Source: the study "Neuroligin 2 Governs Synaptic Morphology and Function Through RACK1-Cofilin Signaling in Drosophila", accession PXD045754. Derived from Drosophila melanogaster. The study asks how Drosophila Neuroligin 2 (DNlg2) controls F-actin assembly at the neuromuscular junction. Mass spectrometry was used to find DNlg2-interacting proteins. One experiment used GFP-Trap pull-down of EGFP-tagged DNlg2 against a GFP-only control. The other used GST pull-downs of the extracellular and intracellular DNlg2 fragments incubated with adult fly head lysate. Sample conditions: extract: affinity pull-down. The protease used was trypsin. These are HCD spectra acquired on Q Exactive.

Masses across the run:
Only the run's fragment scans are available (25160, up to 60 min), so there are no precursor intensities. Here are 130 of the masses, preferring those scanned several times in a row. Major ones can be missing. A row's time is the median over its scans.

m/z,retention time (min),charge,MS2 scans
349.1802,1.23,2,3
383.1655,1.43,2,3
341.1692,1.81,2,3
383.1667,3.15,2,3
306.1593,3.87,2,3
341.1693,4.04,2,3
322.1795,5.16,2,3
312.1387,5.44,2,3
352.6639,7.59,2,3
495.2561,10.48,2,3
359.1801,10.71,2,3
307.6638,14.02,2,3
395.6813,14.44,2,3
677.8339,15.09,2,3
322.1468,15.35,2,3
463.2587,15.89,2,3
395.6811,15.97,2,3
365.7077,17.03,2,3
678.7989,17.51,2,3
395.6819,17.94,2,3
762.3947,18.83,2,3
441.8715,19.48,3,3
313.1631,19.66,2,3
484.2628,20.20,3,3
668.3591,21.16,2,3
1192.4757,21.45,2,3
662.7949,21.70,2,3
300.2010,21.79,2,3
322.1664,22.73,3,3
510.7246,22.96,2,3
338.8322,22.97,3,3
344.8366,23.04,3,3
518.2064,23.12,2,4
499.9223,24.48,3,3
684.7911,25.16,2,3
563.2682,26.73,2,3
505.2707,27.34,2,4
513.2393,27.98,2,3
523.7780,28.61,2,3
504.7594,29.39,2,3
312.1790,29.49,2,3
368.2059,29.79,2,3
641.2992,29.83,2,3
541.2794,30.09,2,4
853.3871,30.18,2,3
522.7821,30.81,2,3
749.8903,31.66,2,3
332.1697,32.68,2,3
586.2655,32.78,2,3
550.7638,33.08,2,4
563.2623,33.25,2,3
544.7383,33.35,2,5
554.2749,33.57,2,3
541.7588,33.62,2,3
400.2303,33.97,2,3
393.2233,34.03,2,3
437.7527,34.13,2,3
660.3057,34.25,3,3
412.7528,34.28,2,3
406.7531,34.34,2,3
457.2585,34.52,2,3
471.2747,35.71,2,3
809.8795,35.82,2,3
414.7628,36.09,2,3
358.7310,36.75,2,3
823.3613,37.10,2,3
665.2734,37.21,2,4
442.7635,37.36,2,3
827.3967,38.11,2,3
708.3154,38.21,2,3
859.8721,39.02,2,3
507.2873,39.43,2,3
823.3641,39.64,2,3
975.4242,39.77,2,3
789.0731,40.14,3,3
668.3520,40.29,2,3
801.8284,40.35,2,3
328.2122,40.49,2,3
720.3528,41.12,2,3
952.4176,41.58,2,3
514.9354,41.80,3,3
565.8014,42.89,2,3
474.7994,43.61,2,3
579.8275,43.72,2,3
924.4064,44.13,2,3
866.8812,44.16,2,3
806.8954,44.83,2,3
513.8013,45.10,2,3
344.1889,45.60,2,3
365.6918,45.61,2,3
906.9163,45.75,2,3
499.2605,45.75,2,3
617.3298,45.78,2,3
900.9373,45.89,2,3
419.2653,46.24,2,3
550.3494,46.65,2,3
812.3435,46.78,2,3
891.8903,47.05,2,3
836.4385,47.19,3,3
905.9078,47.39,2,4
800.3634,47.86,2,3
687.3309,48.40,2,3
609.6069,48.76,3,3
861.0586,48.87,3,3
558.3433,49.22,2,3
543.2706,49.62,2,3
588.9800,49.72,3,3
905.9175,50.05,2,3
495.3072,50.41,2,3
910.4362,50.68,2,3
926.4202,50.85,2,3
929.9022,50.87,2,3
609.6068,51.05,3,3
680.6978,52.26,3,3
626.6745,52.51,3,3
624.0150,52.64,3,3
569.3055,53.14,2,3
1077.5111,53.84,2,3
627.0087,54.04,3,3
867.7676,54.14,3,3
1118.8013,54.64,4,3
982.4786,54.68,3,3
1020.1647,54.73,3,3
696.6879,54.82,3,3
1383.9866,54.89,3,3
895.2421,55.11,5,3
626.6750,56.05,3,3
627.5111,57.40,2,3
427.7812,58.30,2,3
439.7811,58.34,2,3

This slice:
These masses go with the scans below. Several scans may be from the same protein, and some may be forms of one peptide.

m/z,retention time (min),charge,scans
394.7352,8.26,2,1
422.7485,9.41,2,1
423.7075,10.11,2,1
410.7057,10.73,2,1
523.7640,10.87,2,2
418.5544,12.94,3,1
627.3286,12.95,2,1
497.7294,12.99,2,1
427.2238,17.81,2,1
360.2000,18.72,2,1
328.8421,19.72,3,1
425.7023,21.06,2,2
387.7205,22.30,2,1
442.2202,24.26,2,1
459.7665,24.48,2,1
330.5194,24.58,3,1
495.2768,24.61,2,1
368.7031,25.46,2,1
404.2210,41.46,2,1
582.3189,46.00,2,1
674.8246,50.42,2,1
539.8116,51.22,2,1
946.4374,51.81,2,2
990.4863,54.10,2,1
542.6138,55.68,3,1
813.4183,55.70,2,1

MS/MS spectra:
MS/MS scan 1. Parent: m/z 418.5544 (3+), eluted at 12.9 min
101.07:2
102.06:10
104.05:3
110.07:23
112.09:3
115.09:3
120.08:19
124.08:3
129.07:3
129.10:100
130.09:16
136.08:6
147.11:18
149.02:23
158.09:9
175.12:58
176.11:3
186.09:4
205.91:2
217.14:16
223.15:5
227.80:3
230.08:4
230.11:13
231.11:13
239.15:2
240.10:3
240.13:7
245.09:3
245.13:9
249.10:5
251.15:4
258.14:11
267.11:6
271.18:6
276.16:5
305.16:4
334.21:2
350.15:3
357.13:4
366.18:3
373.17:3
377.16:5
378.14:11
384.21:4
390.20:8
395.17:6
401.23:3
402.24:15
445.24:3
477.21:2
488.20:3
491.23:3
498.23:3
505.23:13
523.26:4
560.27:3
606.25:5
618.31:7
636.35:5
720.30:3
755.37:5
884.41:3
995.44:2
Peak identities: 147.11 -> y1, 276.16 -> y2, 390.20 -> y3, 505.23 -> y4, 618.31 -> y5, 755.37 -> y6, 884.41 -> y7, 636.35 -> b5, 129.10 -> y1-H2O, 130.09 -> y1-NH3, 258.14 -> y2-H2O, 373.17 -> y3-NH3, 488.20 -> y4-NH3, 995.44 -> y8-NH3, 498.23 -> y8-NH3 2+, 366.18 -> internal-HID, 377.16 -> internal-QEH-H2O, 395.17 -> internal-QEH, 523.26 -> internal-KQEH, 101.07 -> imm Q, 102.06 -> imm E, 110.07 -> imm H
Proposed peptides:
  LKQEHIDNEK [99%]
Protein: Apolipophorins (apolpp, Q9V496)

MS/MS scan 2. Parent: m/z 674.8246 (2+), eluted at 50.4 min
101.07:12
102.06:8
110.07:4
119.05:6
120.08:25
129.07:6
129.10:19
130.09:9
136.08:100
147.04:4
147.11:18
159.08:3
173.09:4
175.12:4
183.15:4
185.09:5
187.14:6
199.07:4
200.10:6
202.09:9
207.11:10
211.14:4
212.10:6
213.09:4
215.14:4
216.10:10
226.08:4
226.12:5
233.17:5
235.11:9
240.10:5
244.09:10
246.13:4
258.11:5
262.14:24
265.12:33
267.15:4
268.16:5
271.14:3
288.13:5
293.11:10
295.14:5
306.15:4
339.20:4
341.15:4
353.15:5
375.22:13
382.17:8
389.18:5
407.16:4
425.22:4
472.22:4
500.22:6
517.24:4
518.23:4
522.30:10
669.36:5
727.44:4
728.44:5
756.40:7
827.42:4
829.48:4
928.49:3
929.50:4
Peak identities: 147.11 -> y1, 262.14 -> y2, 375.22 -> y3, 522.30 -> y4, 669.36 -> y5, 756.40 -> y6, 827.42 -> y7, 928.49 -> y8, 293.11 -> b2, 129.10 -> y1-H2O, 130.09 -> y1-NH3, 265.12 -> a2, 159.08 -> internal-AS, 173.09 -> internal-TA, 207.11 -> internal-SF-CO, 235.11 -> internal-SF, 240.10 -> internal-EQ-H2O, 258.11 -> internal-EQ, 267.15 -> internal-FF-CO, 288.13 -> internal-ASF-H2O, 295.14 -> internal-FF, 306.15 -> internal-ASF, 101.07 -> imm Q, 102.06 -> imm E, 120.08 -> imm F, 136.08 -> imm Y, 929.50 -> y8 M+1
Proposed peptides:
  YEQTASFFIDK [99%]
Protein: Apolipophorins (apolpp, Q9V496)

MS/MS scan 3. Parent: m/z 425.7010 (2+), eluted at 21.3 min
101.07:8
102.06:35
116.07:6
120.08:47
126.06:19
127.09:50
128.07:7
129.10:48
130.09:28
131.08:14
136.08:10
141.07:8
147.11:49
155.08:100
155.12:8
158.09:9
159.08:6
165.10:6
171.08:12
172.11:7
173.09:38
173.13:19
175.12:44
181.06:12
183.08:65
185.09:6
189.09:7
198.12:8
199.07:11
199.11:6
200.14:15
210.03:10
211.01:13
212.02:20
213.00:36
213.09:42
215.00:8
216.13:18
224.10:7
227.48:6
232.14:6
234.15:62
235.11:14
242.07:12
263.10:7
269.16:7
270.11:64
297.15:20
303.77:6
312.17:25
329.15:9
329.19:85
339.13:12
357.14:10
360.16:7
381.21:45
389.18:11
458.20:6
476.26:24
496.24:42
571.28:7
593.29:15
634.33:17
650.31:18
Peak identities: 147.11 -> y1, 234.15 -> y2, 381.21 -> y3, 496.24 -> y4, 593.29 -> y5, 297.15 -> y5 2+, 650.31 -> y6, 129.10 -> y1-H2O, 130.09 -> y1-NH3, 216.13 -> y2-H2O, 183.08 -> b2-H2O, 102.06 -> a1, 173.09 -> a2, 270.11 -> internal-GPD, 360.16 -> internal-PDF, 120.08 -> imm F
Proposed peptides:
  EAGPDFSK [99%]
Protein: Apolipophorins (apolpp, Q9V496)

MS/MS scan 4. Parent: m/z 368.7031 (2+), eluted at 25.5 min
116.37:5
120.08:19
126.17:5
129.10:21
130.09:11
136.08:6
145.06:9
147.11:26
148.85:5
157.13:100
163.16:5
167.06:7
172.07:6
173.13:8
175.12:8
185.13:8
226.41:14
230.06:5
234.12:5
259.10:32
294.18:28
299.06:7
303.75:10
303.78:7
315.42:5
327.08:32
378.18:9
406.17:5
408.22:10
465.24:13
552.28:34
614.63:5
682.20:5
Peak identities: 147.11 -> y1, 294.18 -> y2, 408.22 -> y3, 465.24 -> y4, 552.28 -> y5, 185.13 -> b2, 129.10 -> y1-H2O, 130.09 -> y1-NH3, 157.13 -> a2, 145.06 -> internal-SG, 172.07 -> internal-GN, 259.10 -> internal-SGN, 406.17 -> internal-SGNF, 120.08 -> imm F
Proposed peptides:
  ALSGNFK [98%]
Protein: Apolipophorins (apolpp, Q9V496)

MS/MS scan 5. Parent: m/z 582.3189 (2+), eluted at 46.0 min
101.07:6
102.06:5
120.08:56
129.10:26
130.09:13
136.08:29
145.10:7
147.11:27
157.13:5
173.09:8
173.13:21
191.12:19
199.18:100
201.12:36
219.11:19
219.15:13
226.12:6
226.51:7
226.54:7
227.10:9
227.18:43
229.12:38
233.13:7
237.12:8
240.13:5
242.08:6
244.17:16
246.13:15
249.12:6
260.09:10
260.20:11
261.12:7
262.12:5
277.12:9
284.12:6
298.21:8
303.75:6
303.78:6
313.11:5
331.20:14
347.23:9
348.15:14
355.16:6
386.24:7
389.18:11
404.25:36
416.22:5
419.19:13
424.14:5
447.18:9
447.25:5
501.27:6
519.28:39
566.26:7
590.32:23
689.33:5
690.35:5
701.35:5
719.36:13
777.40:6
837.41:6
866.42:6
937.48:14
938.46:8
Peak identities: 147.11 -> y1, 260.20 -> y2, 347.23 -> y3, 404.25 -> y4, 519.28 -> y5, 590.32 -> y6, 719.36 -> y7, 866.42 -> y8, 937.48 -> y9, 227.18 -> b2, 298.21 -> b3, 129.10 -> y1-H2O, 130.09 -> y1-NH3, 386.24 -> y4-H2O, 501.27 -> y5-H2O, 701.35 -> y7-H2O, 199.18 -> a2, 173.13 -> internal-SL-CO, 191.12 -> internal-AF-CO, 201.12 -> internal-SL, 219.11 -> internal-AF, 242.08 -> internal-N(deam)GS-H2O, 249.12 -> internal-FE-CO, 260.09 -> internal-N(deam)GS, 277.12 -> internal-FE, 348.15 -> internal-AFE, 419.19 -> internal-AFEA, 102.06 -> imm E, 120.08 -> imm F
Proposed peptides:
  IIAFEAN(deam)GSLK [99%]
Protein: Apolipophorins (apolpp, Q9V496)

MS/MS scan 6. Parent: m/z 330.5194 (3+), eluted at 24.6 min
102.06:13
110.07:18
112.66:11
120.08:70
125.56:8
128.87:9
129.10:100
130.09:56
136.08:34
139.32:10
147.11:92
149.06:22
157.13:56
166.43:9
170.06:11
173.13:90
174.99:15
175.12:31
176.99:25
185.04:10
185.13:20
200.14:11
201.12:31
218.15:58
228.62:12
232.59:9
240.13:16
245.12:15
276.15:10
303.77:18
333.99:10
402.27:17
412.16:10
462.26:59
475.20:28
Peak identities: 147.11 -> y1, 218.15 -> y2, 402.27 -> y4, 200.14 -> b2, 475.20 -> b4, 129.10 -> y1-H2O, 130.09 -> y1-NH3, 201.12 -> y2-NH3
Proposed peptides:
  KAC(cam)DIALAK [99%]
Protein: Apolipophorins (apolpp, Q9V496)

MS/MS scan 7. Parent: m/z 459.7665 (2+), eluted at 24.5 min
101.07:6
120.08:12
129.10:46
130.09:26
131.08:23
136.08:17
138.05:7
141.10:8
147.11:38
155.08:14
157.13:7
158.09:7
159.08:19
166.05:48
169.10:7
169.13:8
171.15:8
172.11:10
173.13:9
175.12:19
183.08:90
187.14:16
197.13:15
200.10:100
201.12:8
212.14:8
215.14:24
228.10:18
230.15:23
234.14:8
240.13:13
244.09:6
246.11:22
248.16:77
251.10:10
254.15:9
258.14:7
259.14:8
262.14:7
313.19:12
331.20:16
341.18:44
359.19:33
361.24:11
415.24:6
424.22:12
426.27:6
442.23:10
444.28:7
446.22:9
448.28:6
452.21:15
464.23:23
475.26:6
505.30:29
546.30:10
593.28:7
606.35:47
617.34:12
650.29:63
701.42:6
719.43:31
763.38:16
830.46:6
Peak identities: 147.11 -> y1, 248.16 -> y2, 361.24 -> y3, 448.28 -> y4, 505.30 -> y5, 606.35 -> y6, 719.43 -> y7, 200.10 -> b2, 313.19 -> b3, 129.10 -> y1-H2O, 130.09 -> y1-NH3, 230.15 -> y2-H2O, 701.42 -> y7-H2O, 830.46 -> y8-NH3, 415.24 -> y8-H2O 2+, 183.08 -> b2-NH3, 172.11 -> a2, 131.08 -> internal-TG-CO, 159.08 -> internal-TG, 173.13 -> internal-SI-CO, 187.14 -> internal-LT-CO, 197.13 -> internal-LT-H2O, 201.12 -> internal-SI, 215.14 -> internal-LT, 228.10 -> internal-TGS-H2O, 240.13 -> internal-GSI-H2O, 246.11 -> internal-TGS, 258.14 -> internal-GSI, 359.19 -> internal-LTGS, 101.07 -> imm Q
Proposed peptides:
  AQLTGSITK [99%]
Protein: Apolipophorins (apolpp, Q9V496)

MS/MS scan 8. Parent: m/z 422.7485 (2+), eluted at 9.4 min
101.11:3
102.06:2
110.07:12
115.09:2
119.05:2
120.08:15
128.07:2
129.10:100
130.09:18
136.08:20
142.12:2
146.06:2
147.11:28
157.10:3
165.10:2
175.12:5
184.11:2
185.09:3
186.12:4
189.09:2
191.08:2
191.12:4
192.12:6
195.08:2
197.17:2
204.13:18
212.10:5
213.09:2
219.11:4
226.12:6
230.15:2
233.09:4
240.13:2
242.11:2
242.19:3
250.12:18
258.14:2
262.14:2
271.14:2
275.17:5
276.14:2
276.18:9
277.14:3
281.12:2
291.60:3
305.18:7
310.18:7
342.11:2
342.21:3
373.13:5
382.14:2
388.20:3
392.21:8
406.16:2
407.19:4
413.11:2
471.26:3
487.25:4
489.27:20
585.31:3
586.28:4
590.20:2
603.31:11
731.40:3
Peak identities: 147.11 -> y1, 305.18 -> y3, 392.21 -> y4, 489.27 -> y5, 603.31 -> y6, 731.40 -> y7, 242.19 -> b2, 129.10 -> y1-H2O, 130.09 -> y1-NH3, 230.15 -> y2-H2O, 471.26 -> y5-H2O, 585.31 -> y6-H2O, 586.28 -> y6-NH3, 242.11 -> internal-PSG, 101.11 -> imm K
Proposed peptides:
  LKNPSGTK [99%]
Protein: Apolipophorins (apolpp, Q9V496)

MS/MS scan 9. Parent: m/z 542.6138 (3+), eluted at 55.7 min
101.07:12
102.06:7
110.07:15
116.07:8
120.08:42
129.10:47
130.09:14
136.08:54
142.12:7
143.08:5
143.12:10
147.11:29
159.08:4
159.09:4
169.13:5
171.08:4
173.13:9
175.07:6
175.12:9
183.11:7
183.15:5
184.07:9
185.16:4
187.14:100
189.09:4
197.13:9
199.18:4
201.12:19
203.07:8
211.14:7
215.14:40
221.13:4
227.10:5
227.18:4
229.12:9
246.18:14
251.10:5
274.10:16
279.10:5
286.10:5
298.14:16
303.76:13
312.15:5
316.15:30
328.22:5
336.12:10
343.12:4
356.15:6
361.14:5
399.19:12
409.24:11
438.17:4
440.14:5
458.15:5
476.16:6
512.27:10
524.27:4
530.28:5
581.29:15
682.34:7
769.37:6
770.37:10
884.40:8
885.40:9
Peak identities: 147.11 -> y1, 246.18 -> y2, 409.24 -> y3, 524.27 -> y4, 581.29 -> y5, 682.34 -> y6, 769.37 -> y7, 884.40 -> y8, 215.14 -> b2, 328.22 -> b3, 530.28 -> b5, 129.10 -> y1-H2O, 130.09 -> y1-NH3, 197.13 -> b2-H2O, 512.27 -> b5-H2O, 187.14 -> a2, 159.08 -> internal-TG, 171.08 -> internal-ST-H2O, 173.13 -> internal-LS-CO, 175.07 -> internal-SD-CO, 183.11 -> internal-LS-H2O, 189.09 -> internal-ST, 199.18 -> internal-IL-CO, 201.12 -> internal-LS, 203.07 -> internal-SD, 227.18 -> internal-IL, 229.12 -> internal-DL, 251.10 -> internal-DY-CO, 274.10 -> internal-TGD, 279.10 -> internal-DY, 298.14 -> internal-LSD-H2O, 316.15 -> internal-LSD, 336.12 -> internal-GDY, 361.14 -> internal-DSTG, 136.08 -> imm Y
Proposed peptides:
  TILSDLVDSTGDYVK [99%]
Protein: Apolipophorins (apolpp, Q9V496)

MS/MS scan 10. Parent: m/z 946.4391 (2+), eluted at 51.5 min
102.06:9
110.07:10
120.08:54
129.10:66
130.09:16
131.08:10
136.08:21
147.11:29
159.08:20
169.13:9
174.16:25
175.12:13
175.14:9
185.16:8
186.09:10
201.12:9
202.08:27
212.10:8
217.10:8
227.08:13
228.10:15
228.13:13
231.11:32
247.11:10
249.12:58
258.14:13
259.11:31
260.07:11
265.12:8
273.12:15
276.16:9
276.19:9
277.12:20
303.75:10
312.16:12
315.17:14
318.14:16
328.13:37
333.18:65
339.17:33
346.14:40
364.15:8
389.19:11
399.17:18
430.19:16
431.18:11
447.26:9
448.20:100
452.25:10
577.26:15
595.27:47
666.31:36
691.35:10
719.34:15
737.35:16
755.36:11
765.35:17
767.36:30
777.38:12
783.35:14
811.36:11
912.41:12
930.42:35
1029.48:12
Peak identities: 147.11 -> y1, 276.16 -> y2, 333.18 -> y3, 448.20 -> y4, 595.27 -> y5, 666.31 -> y6, 767.36 -> y7, 930.42 -> y8, 1029.48 -> y9, 277.12 -> b2, 364.15 -> b3, 129.10 -> y1-H2O, 130.09 -> y1-NH3, 258.14 -> y2-H2O, 315.17 -> y3-H2O, 430.19 -> y4-H2O, 431.18 -> y4-NH3, 577.26 -> y5-H2O, 912.41 -> y8-H2O, 259.11 -> b2-H2O, 346.14 -> b3-H2O, 102.06 -> a1, 249.12 -> a2, 131.08 -> internal-SA-CO, 159.08 -> internal-SA, 202.08 -> internal-NS, 228.13 -> internal-NL, 247.11 -> internal-YT-H2O, 265.12 -> internal-YT, 273.12 -> internal-SAN, 120.08 -> imm F, 136.08 -> imm Y
Proposed peptides:
  EFSANSNLVYTAFN(deam)GEK [99%]
Protein: Apolipophorins (apolpp, Q9V496)

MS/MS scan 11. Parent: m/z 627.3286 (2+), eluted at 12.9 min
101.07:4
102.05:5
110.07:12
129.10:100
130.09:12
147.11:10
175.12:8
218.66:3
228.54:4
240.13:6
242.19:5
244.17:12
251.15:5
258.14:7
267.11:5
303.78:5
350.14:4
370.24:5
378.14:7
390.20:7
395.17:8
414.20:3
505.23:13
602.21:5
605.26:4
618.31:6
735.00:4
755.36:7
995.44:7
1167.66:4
Same neutral mass as scan 1, in a different charge state and at about the same time. Shared peaks include that scan's y1, y3, y4, y5 and y6.
Peak identities: 147.11 -> y1, 390.20 -> y3, 505.23 -> y4, 618.31 -> y5, 755.36 -> y6, 242.19 -> b2, 370.24 -> b3, 129.10 -> y1-H2O, 130.09 -> y1-NH3, 258.14 -> y2-H2O, 995.44 -> y8-NH3, 395.17 -> internal-QEH, 101.07 -> imm Q, 102.05 -> imm E, 110.07 -> imm H
Proposed peptides:
  LKQEHIDNEK [99%]
Protein: Apolipophorins (apolpp, Q9V496)

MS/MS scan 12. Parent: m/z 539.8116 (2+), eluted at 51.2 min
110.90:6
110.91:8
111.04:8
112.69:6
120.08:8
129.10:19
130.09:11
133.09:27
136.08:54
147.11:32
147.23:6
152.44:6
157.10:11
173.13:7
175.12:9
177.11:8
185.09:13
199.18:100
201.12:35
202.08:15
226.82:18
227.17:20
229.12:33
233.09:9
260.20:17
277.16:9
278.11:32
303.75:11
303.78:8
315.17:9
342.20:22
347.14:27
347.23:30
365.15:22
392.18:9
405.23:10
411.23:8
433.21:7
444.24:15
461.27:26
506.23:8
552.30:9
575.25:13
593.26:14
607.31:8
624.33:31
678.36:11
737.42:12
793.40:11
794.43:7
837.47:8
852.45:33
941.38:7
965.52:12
Peak identities: 147.11 -> y1, 260.20 -> y2, 347.23 -> y3, 461.27 -> y4, 624.33 -> y5, 737.42 -> y6, 852.45 -> y7, 965.52 -> y8, 227.17 -> b2, 342.20 -> b3, 129.10 -> y1-H2O, 130.09 -> y1-NH3, 444.24 -> y4-NH3, 607.31 -> y5-NH3, 199.18 -> a2, 173.13 -> internal-SL-CO, 201.12 -> internal-SL, 202.08 -> internal-NS, 229.12 -> internal-LD, 277.16 -> internal-IY, 278.11 -> internal-YN, 315.17 -> internal-NSL, 347.14 -> internal-YNS-H2O, 365.15 -> internal-YNS, 392.18 -> internal-DIY, 506.23 -> internal-DIYN, 136.08 -> imm Y
Proposed peptides:
  ILDIYNSLK [99%]
Protein: Apolipophorins (apolpp, Q9V496)

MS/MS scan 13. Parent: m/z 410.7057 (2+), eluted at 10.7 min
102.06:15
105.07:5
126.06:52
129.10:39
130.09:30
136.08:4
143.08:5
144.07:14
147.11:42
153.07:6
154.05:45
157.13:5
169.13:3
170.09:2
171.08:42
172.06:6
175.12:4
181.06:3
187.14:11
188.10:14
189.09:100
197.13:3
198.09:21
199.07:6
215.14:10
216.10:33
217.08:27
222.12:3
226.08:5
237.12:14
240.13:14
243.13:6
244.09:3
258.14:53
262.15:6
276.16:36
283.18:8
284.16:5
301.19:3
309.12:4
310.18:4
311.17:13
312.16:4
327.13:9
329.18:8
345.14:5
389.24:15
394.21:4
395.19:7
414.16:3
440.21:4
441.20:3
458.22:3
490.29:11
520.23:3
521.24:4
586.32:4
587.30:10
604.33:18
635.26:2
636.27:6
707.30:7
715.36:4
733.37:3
Peak identities: 147.11 -> y1, 276.16 -> y2, 389.24 -> y3, 490.29 -> y4, 604.33 -> y5, 733.37 -> y6, 217.08 -> b2, 129.10 -> y1-H2O, 130.09 -> y1-NH3, 258.14 -> y2-H2O, 586.32 -> y5-H2O, 587.30 -> y5-NH3, 715.36 -> y6-H2O, 199.07 -> b2-H2O, 414.16 -> b4-H2O, 189.09 -> a2, 187.14 -> internal-TI-CO, 188.10 -> internal-NT-CO, 197.13 -> internal-TI-H2O, 198.09 -> internal-NT-H2O, 215.14 -> internal-TI, 216.10 -> internal-NT, 226.08 -> internal-EN-H2O, 243.13 -> internal-IE, 244.09 -> internal-EN, 311.17 -> internal-NTI-H2O, 327.13 -> internal-ENT-H2O, 329.18 -> internal-NTI, 345.14 -> internal-ENT, 458.22 -> internal-ENTI, 102.06 -> imm E
Proposed peptides:
  SENTIEK [99%]
Protein: Apolipophorins (apolpp, Q9V496)

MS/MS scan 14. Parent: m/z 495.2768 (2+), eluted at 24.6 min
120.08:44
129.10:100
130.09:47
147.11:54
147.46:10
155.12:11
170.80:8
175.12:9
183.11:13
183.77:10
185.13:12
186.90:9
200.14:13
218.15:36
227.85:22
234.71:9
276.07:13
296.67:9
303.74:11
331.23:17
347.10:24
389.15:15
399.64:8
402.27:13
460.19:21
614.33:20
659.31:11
Same neutral mass as scan 6, at another charge and at about the same time. The peaks in common include that scan's b2, y1, y2 and y4.
Peak identities: 147.11 -> y1, 218.15 -> y2, 331.23 -> y3, 402.27 -> y4, 200.14 -> b2, 659.31 -> b6, 129.10 -> y1-H2O, 130.09 -> y1-NH3, 183.11 -> b2-NH3, 347.10 -> internal-AC(cam)D, 389.15 -> internal-C(cam)DI, 460.19 -> internal-AC(cam)DI
Proposed peptides:
  KAC(cam)DIALAK [99%]
Protein: Apolipophorins (apolpp, Q9V496)

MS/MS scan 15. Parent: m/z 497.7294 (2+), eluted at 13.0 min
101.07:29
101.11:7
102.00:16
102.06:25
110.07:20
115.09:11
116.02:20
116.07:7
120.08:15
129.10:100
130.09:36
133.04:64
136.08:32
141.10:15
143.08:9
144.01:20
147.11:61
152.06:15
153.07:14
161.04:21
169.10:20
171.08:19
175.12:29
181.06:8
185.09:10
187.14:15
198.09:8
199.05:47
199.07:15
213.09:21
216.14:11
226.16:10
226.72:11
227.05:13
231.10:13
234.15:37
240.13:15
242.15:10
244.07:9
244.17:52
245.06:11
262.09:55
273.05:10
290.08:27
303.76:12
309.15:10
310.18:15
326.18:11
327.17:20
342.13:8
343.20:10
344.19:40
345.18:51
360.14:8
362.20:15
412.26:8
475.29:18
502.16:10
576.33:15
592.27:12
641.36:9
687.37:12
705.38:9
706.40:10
Peak identities: 147.11 -> y1, 234.15 -> y2, 362.20 -> y3, 475.29 -> y4, 576.33 -> y5, 705.38 -> y6, 290.08 -> b2, 129.10 -> y1-H2O, 130.09 -> y1-NH3, 216.14 -> y2-H2O, 344.19 -> y3-H2O, 345.18 -> y3-NH3, 687.37 -> y6-H2O, 502.16 -> b4-H2O, 133.04 -> a1, 262.09 -> a2, 342.13 -> internal-EET-H2O, 343.20 -> internal-TLQ, 360.14 -> internal-EET, 101.07 -> imm Q, 101.11 -> imm K, 102.06 -> imm E
Proposed peptides:
  C(cam)EETLQSK [99%]
Protein: Apolipophorins (apolpp, Q9V496)

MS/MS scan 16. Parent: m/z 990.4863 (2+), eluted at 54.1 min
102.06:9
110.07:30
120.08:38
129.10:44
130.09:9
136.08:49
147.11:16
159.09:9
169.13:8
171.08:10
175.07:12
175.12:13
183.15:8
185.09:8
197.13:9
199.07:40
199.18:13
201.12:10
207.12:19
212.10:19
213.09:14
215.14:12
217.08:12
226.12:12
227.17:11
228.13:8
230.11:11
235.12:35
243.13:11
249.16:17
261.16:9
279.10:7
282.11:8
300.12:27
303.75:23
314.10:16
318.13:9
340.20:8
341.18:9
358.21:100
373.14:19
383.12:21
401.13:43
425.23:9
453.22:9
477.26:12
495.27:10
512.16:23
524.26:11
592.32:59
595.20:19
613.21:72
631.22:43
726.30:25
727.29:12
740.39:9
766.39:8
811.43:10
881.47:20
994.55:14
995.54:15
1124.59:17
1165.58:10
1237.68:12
Peak identities: 147.11 -> y1, 261.16 -> y2, 358.21 -> y3, 495.27 -> y4, 592.32 -> y5, 881.47 -> y8, 994.55 -> y9, 199.07 -> b2, 314.10 -> b3, 401.13 -> b4, 631.22 -> b6, 129.10 -> y1-H2O, 130.09 -> y1-NH3, 340.20 -> y3-H2O, 341.18 -> y3-NH3, 477.26 -> y4-H2O, 383.12 -> b4-H2O, 512.16 -> b5-H2O, 613.21 -> b6-H2O, 726.30 -> b7-H2O, 171.08 -> a2, 373.14 -> a4, 197.13 -> internal-TL-H2O, 199.18 -> internal-LL-CO, 207.12 -> internal-PH-CO, 212.10 -> internal-PN, 215.14 -> internal-TL, 217.08 -> internal-SE, 227.17 -> internal-LL, 235.12 -> internal-PH, 243.13 -> internal-LE, 300.12 -> internal-SET-H2O, 318.13 -> internal-SET, 453.22 -> internal-AFPH, 102.06 -> imm E, 110.07 -> imm H, 120.08 -> imm F, 995.54 -> y9 M+1
Proposed peptides:
  (pyro)-QSDSETLLELAAFPHPNK [99%]
Protein: Apolipophorins (apolpp, Q9V496)

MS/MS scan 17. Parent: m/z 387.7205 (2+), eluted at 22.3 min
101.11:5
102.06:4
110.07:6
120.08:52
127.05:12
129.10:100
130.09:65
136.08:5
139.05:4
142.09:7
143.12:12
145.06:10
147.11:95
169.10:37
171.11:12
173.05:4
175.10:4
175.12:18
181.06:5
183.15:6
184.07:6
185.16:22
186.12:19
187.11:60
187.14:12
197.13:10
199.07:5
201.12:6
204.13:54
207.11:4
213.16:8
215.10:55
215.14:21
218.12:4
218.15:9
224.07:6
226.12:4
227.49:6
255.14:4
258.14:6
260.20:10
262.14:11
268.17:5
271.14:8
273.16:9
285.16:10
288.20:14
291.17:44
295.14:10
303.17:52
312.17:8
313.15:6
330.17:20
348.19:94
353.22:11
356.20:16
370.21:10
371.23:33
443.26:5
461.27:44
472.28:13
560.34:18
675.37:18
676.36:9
Peak identities: 147.11 -> y1, 204.13 -> y2, 291.17 -> y3, 348.19 -> y4, 461.27 -> y5, 560.34 -> y6, 675.37 -> y7, 215.10 -> b2, 129.10 -> y1-H2O, 130.09 -> y1-NH3, 186.12 -> y2-H2O, 273.16 -> y3-H2O, 330.17 -> y4-H2O, 443.26 -> y5-H2O, 187.11 -> a2, 127.05 -> internal-GS-H2O, 143.12 -> internal-IG-CO, 145.06 -> internal-GS, 171.11 -> internal-IG, 185.16 -> internal-VI-CO, 213.16 -> internal-VI, 258.14 -> internal-IGS, 101.11 -> imm K
Proposed peptides:
  VDVIGSGK [99%]
Protein: Apolipophorins (apolpp, Q9V496)

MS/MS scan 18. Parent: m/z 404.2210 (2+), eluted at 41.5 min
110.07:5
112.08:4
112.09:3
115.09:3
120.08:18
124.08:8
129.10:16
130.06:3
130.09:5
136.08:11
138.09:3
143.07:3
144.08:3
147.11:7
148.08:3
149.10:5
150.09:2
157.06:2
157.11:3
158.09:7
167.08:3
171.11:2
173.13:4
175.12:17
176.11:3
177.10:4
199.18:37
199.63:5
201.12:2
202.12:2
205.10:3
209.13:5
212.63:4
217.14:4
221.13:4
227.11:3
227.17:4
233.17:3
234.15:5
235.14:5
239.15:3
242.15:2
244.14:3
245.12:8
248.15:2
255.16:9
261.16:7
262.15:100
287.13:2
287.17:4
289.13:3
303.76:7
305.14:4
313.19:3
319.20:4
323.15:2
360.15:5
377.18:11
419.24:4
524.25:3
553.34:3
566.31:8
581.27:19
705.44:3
Peak identities: 175.12 -> y1, 262.15 -> y2, 377.18 -> y3, 524.25 -> y4, 581.27 -> y5, 227.17 -> b2, 157.11 -> y1-H2O, 158.09 -> y1-NH3, 244.14 -> y2-H2O, 245.12 -> y2-NH3, 360.15 -> y3-NH3, 199.18 -> a2, 171.11 -> internal-IG, 177.10 -> internal-GF-CO, 205.10 -> internal-GF, 112.09 -> imm R-NH3, 120.08 -> imm F
Proposed peptides:
  LIGFN(deam)SR [99%]
Protein: Apolipophorins (apolpp, Q9V496)

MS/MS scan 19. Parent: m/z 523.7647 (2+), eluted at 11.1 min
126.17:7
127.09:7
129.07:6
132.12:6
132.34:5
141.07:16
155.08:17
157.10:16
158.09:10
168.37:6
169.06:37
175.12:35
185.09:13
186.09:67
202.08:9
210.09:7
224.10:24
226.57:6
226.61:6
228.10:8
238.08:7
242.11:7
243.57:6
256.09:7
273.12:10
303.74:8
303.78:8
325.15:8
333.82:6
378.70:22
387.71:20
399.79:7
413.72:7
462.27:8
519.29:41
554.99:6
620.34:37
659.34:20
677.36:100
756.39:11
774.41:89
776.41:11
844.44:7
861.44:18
Peak identities: 175.12 -> y1, 462.27 -> y4, 519.29 -> y5, 620.34 -> y6, 677.36 -> y7, 774.41 -> y8, 387.71 -> y8 2+, 861.44 -> y9, 186.09 -> b2, 273.12 -> b3, 659.34 -> y7-H2O, 756.39 -> y8-H2O, 378.70 -> y8-H2O 2+, 169.06 -> b2-NH3, 256.09 -> b3-NH3, 158.09 -> a2, 127.09 -> internal-PG-CO, 155.08 -> internal-PG, 157.10 -> internal-SP-CO, 185.09 -> internal-SP, 202.08 -> internal-NS, 224.10 -> internal-SPG-H2O, 242.11 -> internal-SPG
Proposed peptides:
  ANSPGTGSTVR [99%]
Protein: Apolipophorins (apolpp, Q9V496)

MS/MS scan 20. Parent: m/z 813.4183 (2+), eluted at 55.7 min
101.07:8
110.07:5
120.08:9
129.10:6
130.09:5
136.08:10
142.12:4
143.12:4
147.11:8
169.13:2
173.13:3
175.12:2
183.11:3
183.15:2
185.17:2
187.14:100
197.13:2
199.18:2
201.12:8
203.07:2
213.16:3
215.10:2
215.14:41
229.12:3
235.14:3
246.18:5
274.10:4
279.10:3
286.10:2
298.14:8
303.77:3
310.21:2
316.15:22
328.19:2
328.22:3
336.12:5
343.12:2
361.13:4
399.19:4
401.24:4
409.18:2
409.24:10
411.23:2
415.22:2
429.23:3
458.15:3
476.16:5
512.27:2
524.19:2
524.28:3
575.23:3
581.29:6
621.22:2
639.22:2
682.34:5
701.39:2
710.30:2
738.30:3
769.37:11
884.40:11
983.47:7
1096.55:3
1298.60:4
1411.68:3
Same neutral mass as scan 9, at another charge and at about the same time. Shared peaks include that scan's y1, y2, y3, y4, y5, y6, y7 and y8.
Peak identities: 147.11 -> y1, 246.18 -> y2, 409.24 -> y3, 524.28 -> y4, 581.29 -> y5, 682.34 -> y6, 769.37 -> y7, 884.40 -> y8, 983.47 -> y9, 1096.55 -> y10, 1298.60 -> y12, 1411.68 -> y13, 215.14 -> b2, 328.22 -> b3, 129.10 -> y1-H2O, 130.09 -> y1-NH3, 197.13 -> b2-H2O, 310.21 -> b3-H2O, 512.27 -> b5-H2O, 187.14 -> a2, 173.13 -> internal-LS-CO, 183.11 -> internal-LS-H2O, 185.17 -> internal-LV-CO, 201.12 -> internal-LS, 203.07 -> internal-SD, 213.16 -> internal-LV, 215.10 -> internal-VD, 229.12 -> internal-DL, 274.10 -> internal-TGD, 279.10 -> internal-DY, 298.14 -> internal-LSD-H2O, 316.15 -> internal-LSD, 328.19 -> internal-DLV, 336.12 -> internal-GDY, 361.13 -> internal-DSTG, 415.22 -> internal-SDLV, 429.23 -> internal-ILSD, 136.08 -> imm Y
Proposed peptides:
  TILSDLVDSTGDYVK [99%]
Protein: Apolipophorins (apolpp, Q9V496)

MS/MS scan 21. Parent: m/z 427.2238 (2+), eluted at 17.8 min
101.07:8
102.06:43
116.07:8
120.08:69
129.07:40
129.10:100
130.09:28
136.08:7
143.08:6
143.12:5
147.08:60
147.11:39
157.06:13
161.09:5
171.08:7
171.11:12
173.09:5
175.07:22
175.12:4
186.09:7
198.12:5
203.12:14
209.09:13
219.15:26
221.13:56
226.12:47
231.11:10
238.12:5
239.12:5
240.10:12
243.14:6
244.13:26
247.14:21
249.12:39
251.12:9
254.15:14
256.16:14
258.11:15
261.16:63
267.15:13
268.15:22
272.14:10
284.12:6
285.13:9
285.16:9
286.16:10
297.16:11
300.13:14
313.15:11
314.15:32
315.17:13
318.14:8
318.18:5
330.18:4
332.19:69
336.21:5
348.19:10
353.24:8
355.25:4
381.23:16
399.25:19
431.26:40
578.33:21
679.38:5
Peak identities: 147.11 -> y1, 261.16 -> y2, 332.19 -> y3, 431.26 -> y4, 578.33 -> y5, 679.38 -> y6, 175.07 -> b2, 129.10 -> y1-H2O, 130.09 -> y1-NH3, 243.14 -> y2-H2O, 244.13 -> y2-NH3, 315.17 -> y3-NH3, 157.06 -> b2-H2O, 258.11 -> b3-H2O, 147.08 -> a2, 285.16 -> internal-VAN, 318.18 -> internal-FVA, 330.18 -> internal-TFV-H2O, 348.19 -> internal-TFV, 120.08 -> imm F
Proposed peptides:
  SSTFVANK [99%]
Protein: Apolipophorins (apolpp, Q9V496)

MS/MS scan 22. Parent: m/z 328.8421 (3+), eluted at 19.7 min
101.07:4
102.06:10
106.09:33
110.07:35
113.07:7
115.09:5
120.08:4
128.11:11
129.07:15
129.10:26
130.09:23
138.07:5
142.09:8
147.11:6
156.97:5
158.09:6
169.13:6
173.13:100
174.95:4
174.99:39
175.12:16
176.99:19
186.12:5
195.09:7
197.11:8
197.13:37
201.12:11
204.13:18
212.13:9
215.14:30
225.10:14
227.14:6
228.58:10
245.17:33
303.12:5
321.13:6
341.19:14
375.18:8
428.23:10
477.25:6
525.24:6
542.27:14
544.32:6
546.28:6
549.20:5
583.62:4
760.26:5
Peak identities: 147.11 -> y1, 204.13 -> y2, 341.19 -> y3, 428.23 -> y4, 542.27 -> y5, 201.12 -> b2, 129.10 -> y1-H2O, 130.09 -> y1-NH3, 186.12 -> y2-H2O, 525.24 -> y5-NH3, 173.13 -> a2, 102.06 -> imm E, 110.07 -> imm H
Proposed peptides:
  SLEINSHGK [99%]
Protein: Apolipophorins (apolpp, Q9V496)

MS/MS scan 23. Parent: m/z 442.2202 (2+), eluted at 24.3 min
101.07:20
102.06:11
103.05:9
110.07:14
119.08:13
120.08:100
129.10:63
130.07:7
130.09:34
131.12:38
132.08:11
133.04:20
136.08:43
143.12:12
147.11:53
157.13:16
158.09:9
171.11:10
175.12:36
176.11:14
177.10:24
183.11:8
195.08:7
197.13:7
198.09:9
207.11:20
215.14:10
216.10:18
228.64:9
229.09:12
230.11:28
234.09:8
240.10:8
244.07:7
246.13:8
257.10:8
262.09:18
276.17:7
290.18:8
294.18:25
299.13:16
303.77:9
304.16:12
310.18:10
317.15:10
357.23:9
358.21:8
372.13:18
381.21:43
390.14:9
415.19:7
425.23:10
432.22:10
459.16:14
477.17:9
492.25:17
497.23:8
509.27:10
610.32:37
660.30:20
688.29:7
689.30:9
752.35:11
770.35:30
Peak identities: 147.11 -> y1, 294.18 -> y2, 381.21 -> y3, 509.27 -> y4, 610.32 -> y5, 770.35 -> y6, 129.10 -> y1-H2O, 130.09 -> y1-NH3, 276.17 -> y2-H2O, 492.25 -> y4-NH3, 246.13 -> a2, 299.13 -> internal-TQS-H2O, 317.15 -> internal-TQS, 372.13 -> internal-C(cam)TQ-H2O, 390.14 -> internal-C(cam)TQ, 477.17 -> internal-C(cam)TQS, 101.07 -> imm Q, 120.08 -> imm F, 133.04 -> imm C(cam)
Proposed peptides:
  IC(cam)TQSFK [99%]
Protein: Apolipophorins (apolpp, Q9V496)

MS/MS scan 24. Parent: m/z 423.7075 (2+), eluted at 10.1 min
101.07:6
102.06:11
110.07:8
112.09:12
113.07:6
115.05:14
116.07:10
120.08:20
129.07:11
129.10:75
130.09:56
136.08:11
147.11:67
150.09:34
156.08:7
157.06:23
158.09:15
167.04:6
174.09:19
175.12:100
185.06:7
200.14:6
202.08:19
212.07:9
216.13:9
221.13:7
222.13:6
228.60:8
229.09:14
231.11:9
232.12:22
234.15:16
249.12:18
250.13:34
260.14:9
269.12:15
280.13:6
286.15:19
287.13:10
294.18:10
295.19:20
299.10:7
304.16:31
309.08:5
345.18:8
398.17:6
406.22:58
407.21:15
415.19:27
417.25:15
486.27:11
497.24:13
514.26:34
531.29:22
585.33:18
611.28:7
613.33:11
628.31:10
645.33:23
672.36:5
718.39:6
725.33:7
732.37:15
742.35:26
Peak identities: 175.12 -> y1, 304.16 -> y2, 417.25 -> y3, 531.29 -> y4, 645.33 -> y5, 732.37 -> y6, 202.08 -> b2, 158.09 -> y1-NH3, 286.15 -> y2-H2O, 287.13 -> y2-NH3, 514.26 -> y4-NH3, 628.31 -> y5-NH3, 185.06 -> b2-NH3, 299.10 -> b3-NH3, 174.09 -> a2, 415.19 -> prec-NH3 2+, 102.06 -> imm E, 112.09 -> imm R-NH3
Proposed peptides:
  NSNNIER [99%]
Protein: Apolipophorins (apolpp, Q9V496)

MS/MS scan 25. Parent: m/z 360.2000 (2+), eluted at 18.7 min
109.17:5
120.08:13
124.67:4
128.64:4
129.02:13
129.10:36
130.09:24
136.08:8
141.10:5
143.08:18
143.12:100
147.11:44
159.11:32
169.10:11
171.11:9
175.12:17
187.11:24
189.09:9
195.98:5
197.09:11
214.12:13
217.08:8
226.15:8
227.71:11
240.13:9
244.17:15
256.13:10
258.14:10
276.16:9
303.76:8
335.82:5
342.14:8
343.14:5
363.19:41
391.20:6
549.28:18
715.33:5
Peak identities: 147.11 -> y1, 276.16 -> y2, 363.19 -> y3, 549.28 -> y5, 171.11 -> b2, 258.14 -> b3, 129.10 -> y1-H2O, 130.09 -> y1-NH3, 240.13 -> b3-H2O, 143.12 -> a2, 159.11 -> internal-SV-CO, 169.10 -> internal-SV-H2O, 187.11 -> internal-SV, 189.09 -> internal-SE-CO, 217.08 -> internal-SE
Proposed peptides:
  GLSVSEK [95%]
Protein: Apolipophorins (apolpp, Q9V496)

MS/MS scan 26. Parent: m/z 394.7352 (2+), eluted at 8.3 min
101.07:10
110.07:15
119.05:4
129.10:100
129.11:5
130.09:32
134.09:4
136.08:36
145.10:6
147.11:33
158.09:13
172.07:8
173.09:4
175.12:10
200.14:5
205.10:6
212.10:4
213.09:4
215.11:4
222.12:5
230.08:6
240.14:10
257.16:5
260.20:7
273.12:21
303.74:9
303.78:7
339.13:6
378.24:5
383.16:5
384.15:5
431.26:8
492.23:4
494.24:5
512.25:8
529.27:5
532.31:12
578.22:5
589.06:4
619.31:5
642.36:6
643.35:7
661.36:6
Peak identities: 147.11 -> y1, 260.20 -> y2, 431.26 -> y4, 532.31 -> y5, 257.16 -> b2, 529.27 -> b5, 642.36 -> b6, 129.10 -> y1-H2O, 130.09 -> y1-NH3, 643.35 -> y6-NH3, 240.14 -> b2-NH3, 512.25 -> b5-NH3, 273.12 -> internal-TGN, 101.07 -> imm Q
Proposed peptides:
  KQTGNIK [95%]
Protein: Apolipophorins (apolpp, Q9V496)

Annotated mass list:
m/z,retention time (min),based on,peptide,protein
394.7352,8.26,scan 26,KQTGNIK,apolpp
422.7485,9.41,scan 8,LKNPSGTK,apolpp
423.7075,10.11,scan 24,NSNNIER,apolpp
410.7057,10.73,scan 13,SENTIEK,apolpp
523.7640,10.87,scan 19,ANSPGTGSTVR,apolpp
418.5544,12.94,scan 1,LKQEHIDNEK,apolpp
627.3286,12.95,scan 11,LKQEHIDNEK,apolpp
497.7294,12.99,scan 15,C(cam)EETLQSK,apolpp
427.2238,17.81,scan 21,SSTFVANK,apolpp
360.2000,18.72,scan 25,GLSVSEK,apolpp
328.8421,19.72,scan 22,SLEINSHGK,apolpp
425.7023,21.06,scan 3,EAGPDFSK,apolpp
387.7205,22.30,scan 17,VDVIGSGK,apolpp
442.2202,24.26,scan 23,IC(cam)TQSFK,apolpp
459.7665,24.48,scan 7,AQLTGSITK,apolpp
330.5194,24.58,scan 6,KAC(cam)DIALAK,apolpp
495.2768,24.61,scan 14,KAC(cam)DIALAK,apolpp
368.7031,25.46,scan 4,ALSGNFK,apolpp
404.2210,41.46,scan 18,LIGFN(deam)SR,apolpp
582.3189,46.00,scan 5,IIAFEAN(deam)GSLK,apolpp
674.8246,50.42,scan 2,YEQTASFFIDK,apolpp
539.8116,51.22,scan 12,ILDIYNSLK,apolpp
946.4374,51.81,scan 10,EFSANSNLVYTAFN(deam)GEK,apolpp
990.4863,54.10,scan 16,(pyro)-QSDSETLLELAAFPHPNK,apolpp
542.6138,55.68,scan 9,TILSDLVDSTGDYVK,apolpp
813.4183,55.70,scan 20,TILSDLVDSTGDYVK,apolpp

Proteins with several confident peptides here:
- Scans 1, 2, 3, 4, 5, 6, 7, 8, 9, 10, 11, 12, 13, 14, 15, 16, 17, 18, 19, 20, 21, 22, 23, 24, 25 and 26: 23 peptides of Apolipophorins (apolpp, Q9V496). These scans cover residues 265-283, 303-317, 333-350, 511-518, 970-976, 1119-1125, 1487-1493, 1508-1518, 1594-1610, 1700-1708, 1774-1780, 1995-2001, 2161-2171, 2387-2394, 2462-2469, 2567-2573, 2687-2696, 2992-3000, 3152-3160, 3210-3218, 3243-3249 and 3339-3346 of its 3351 residues.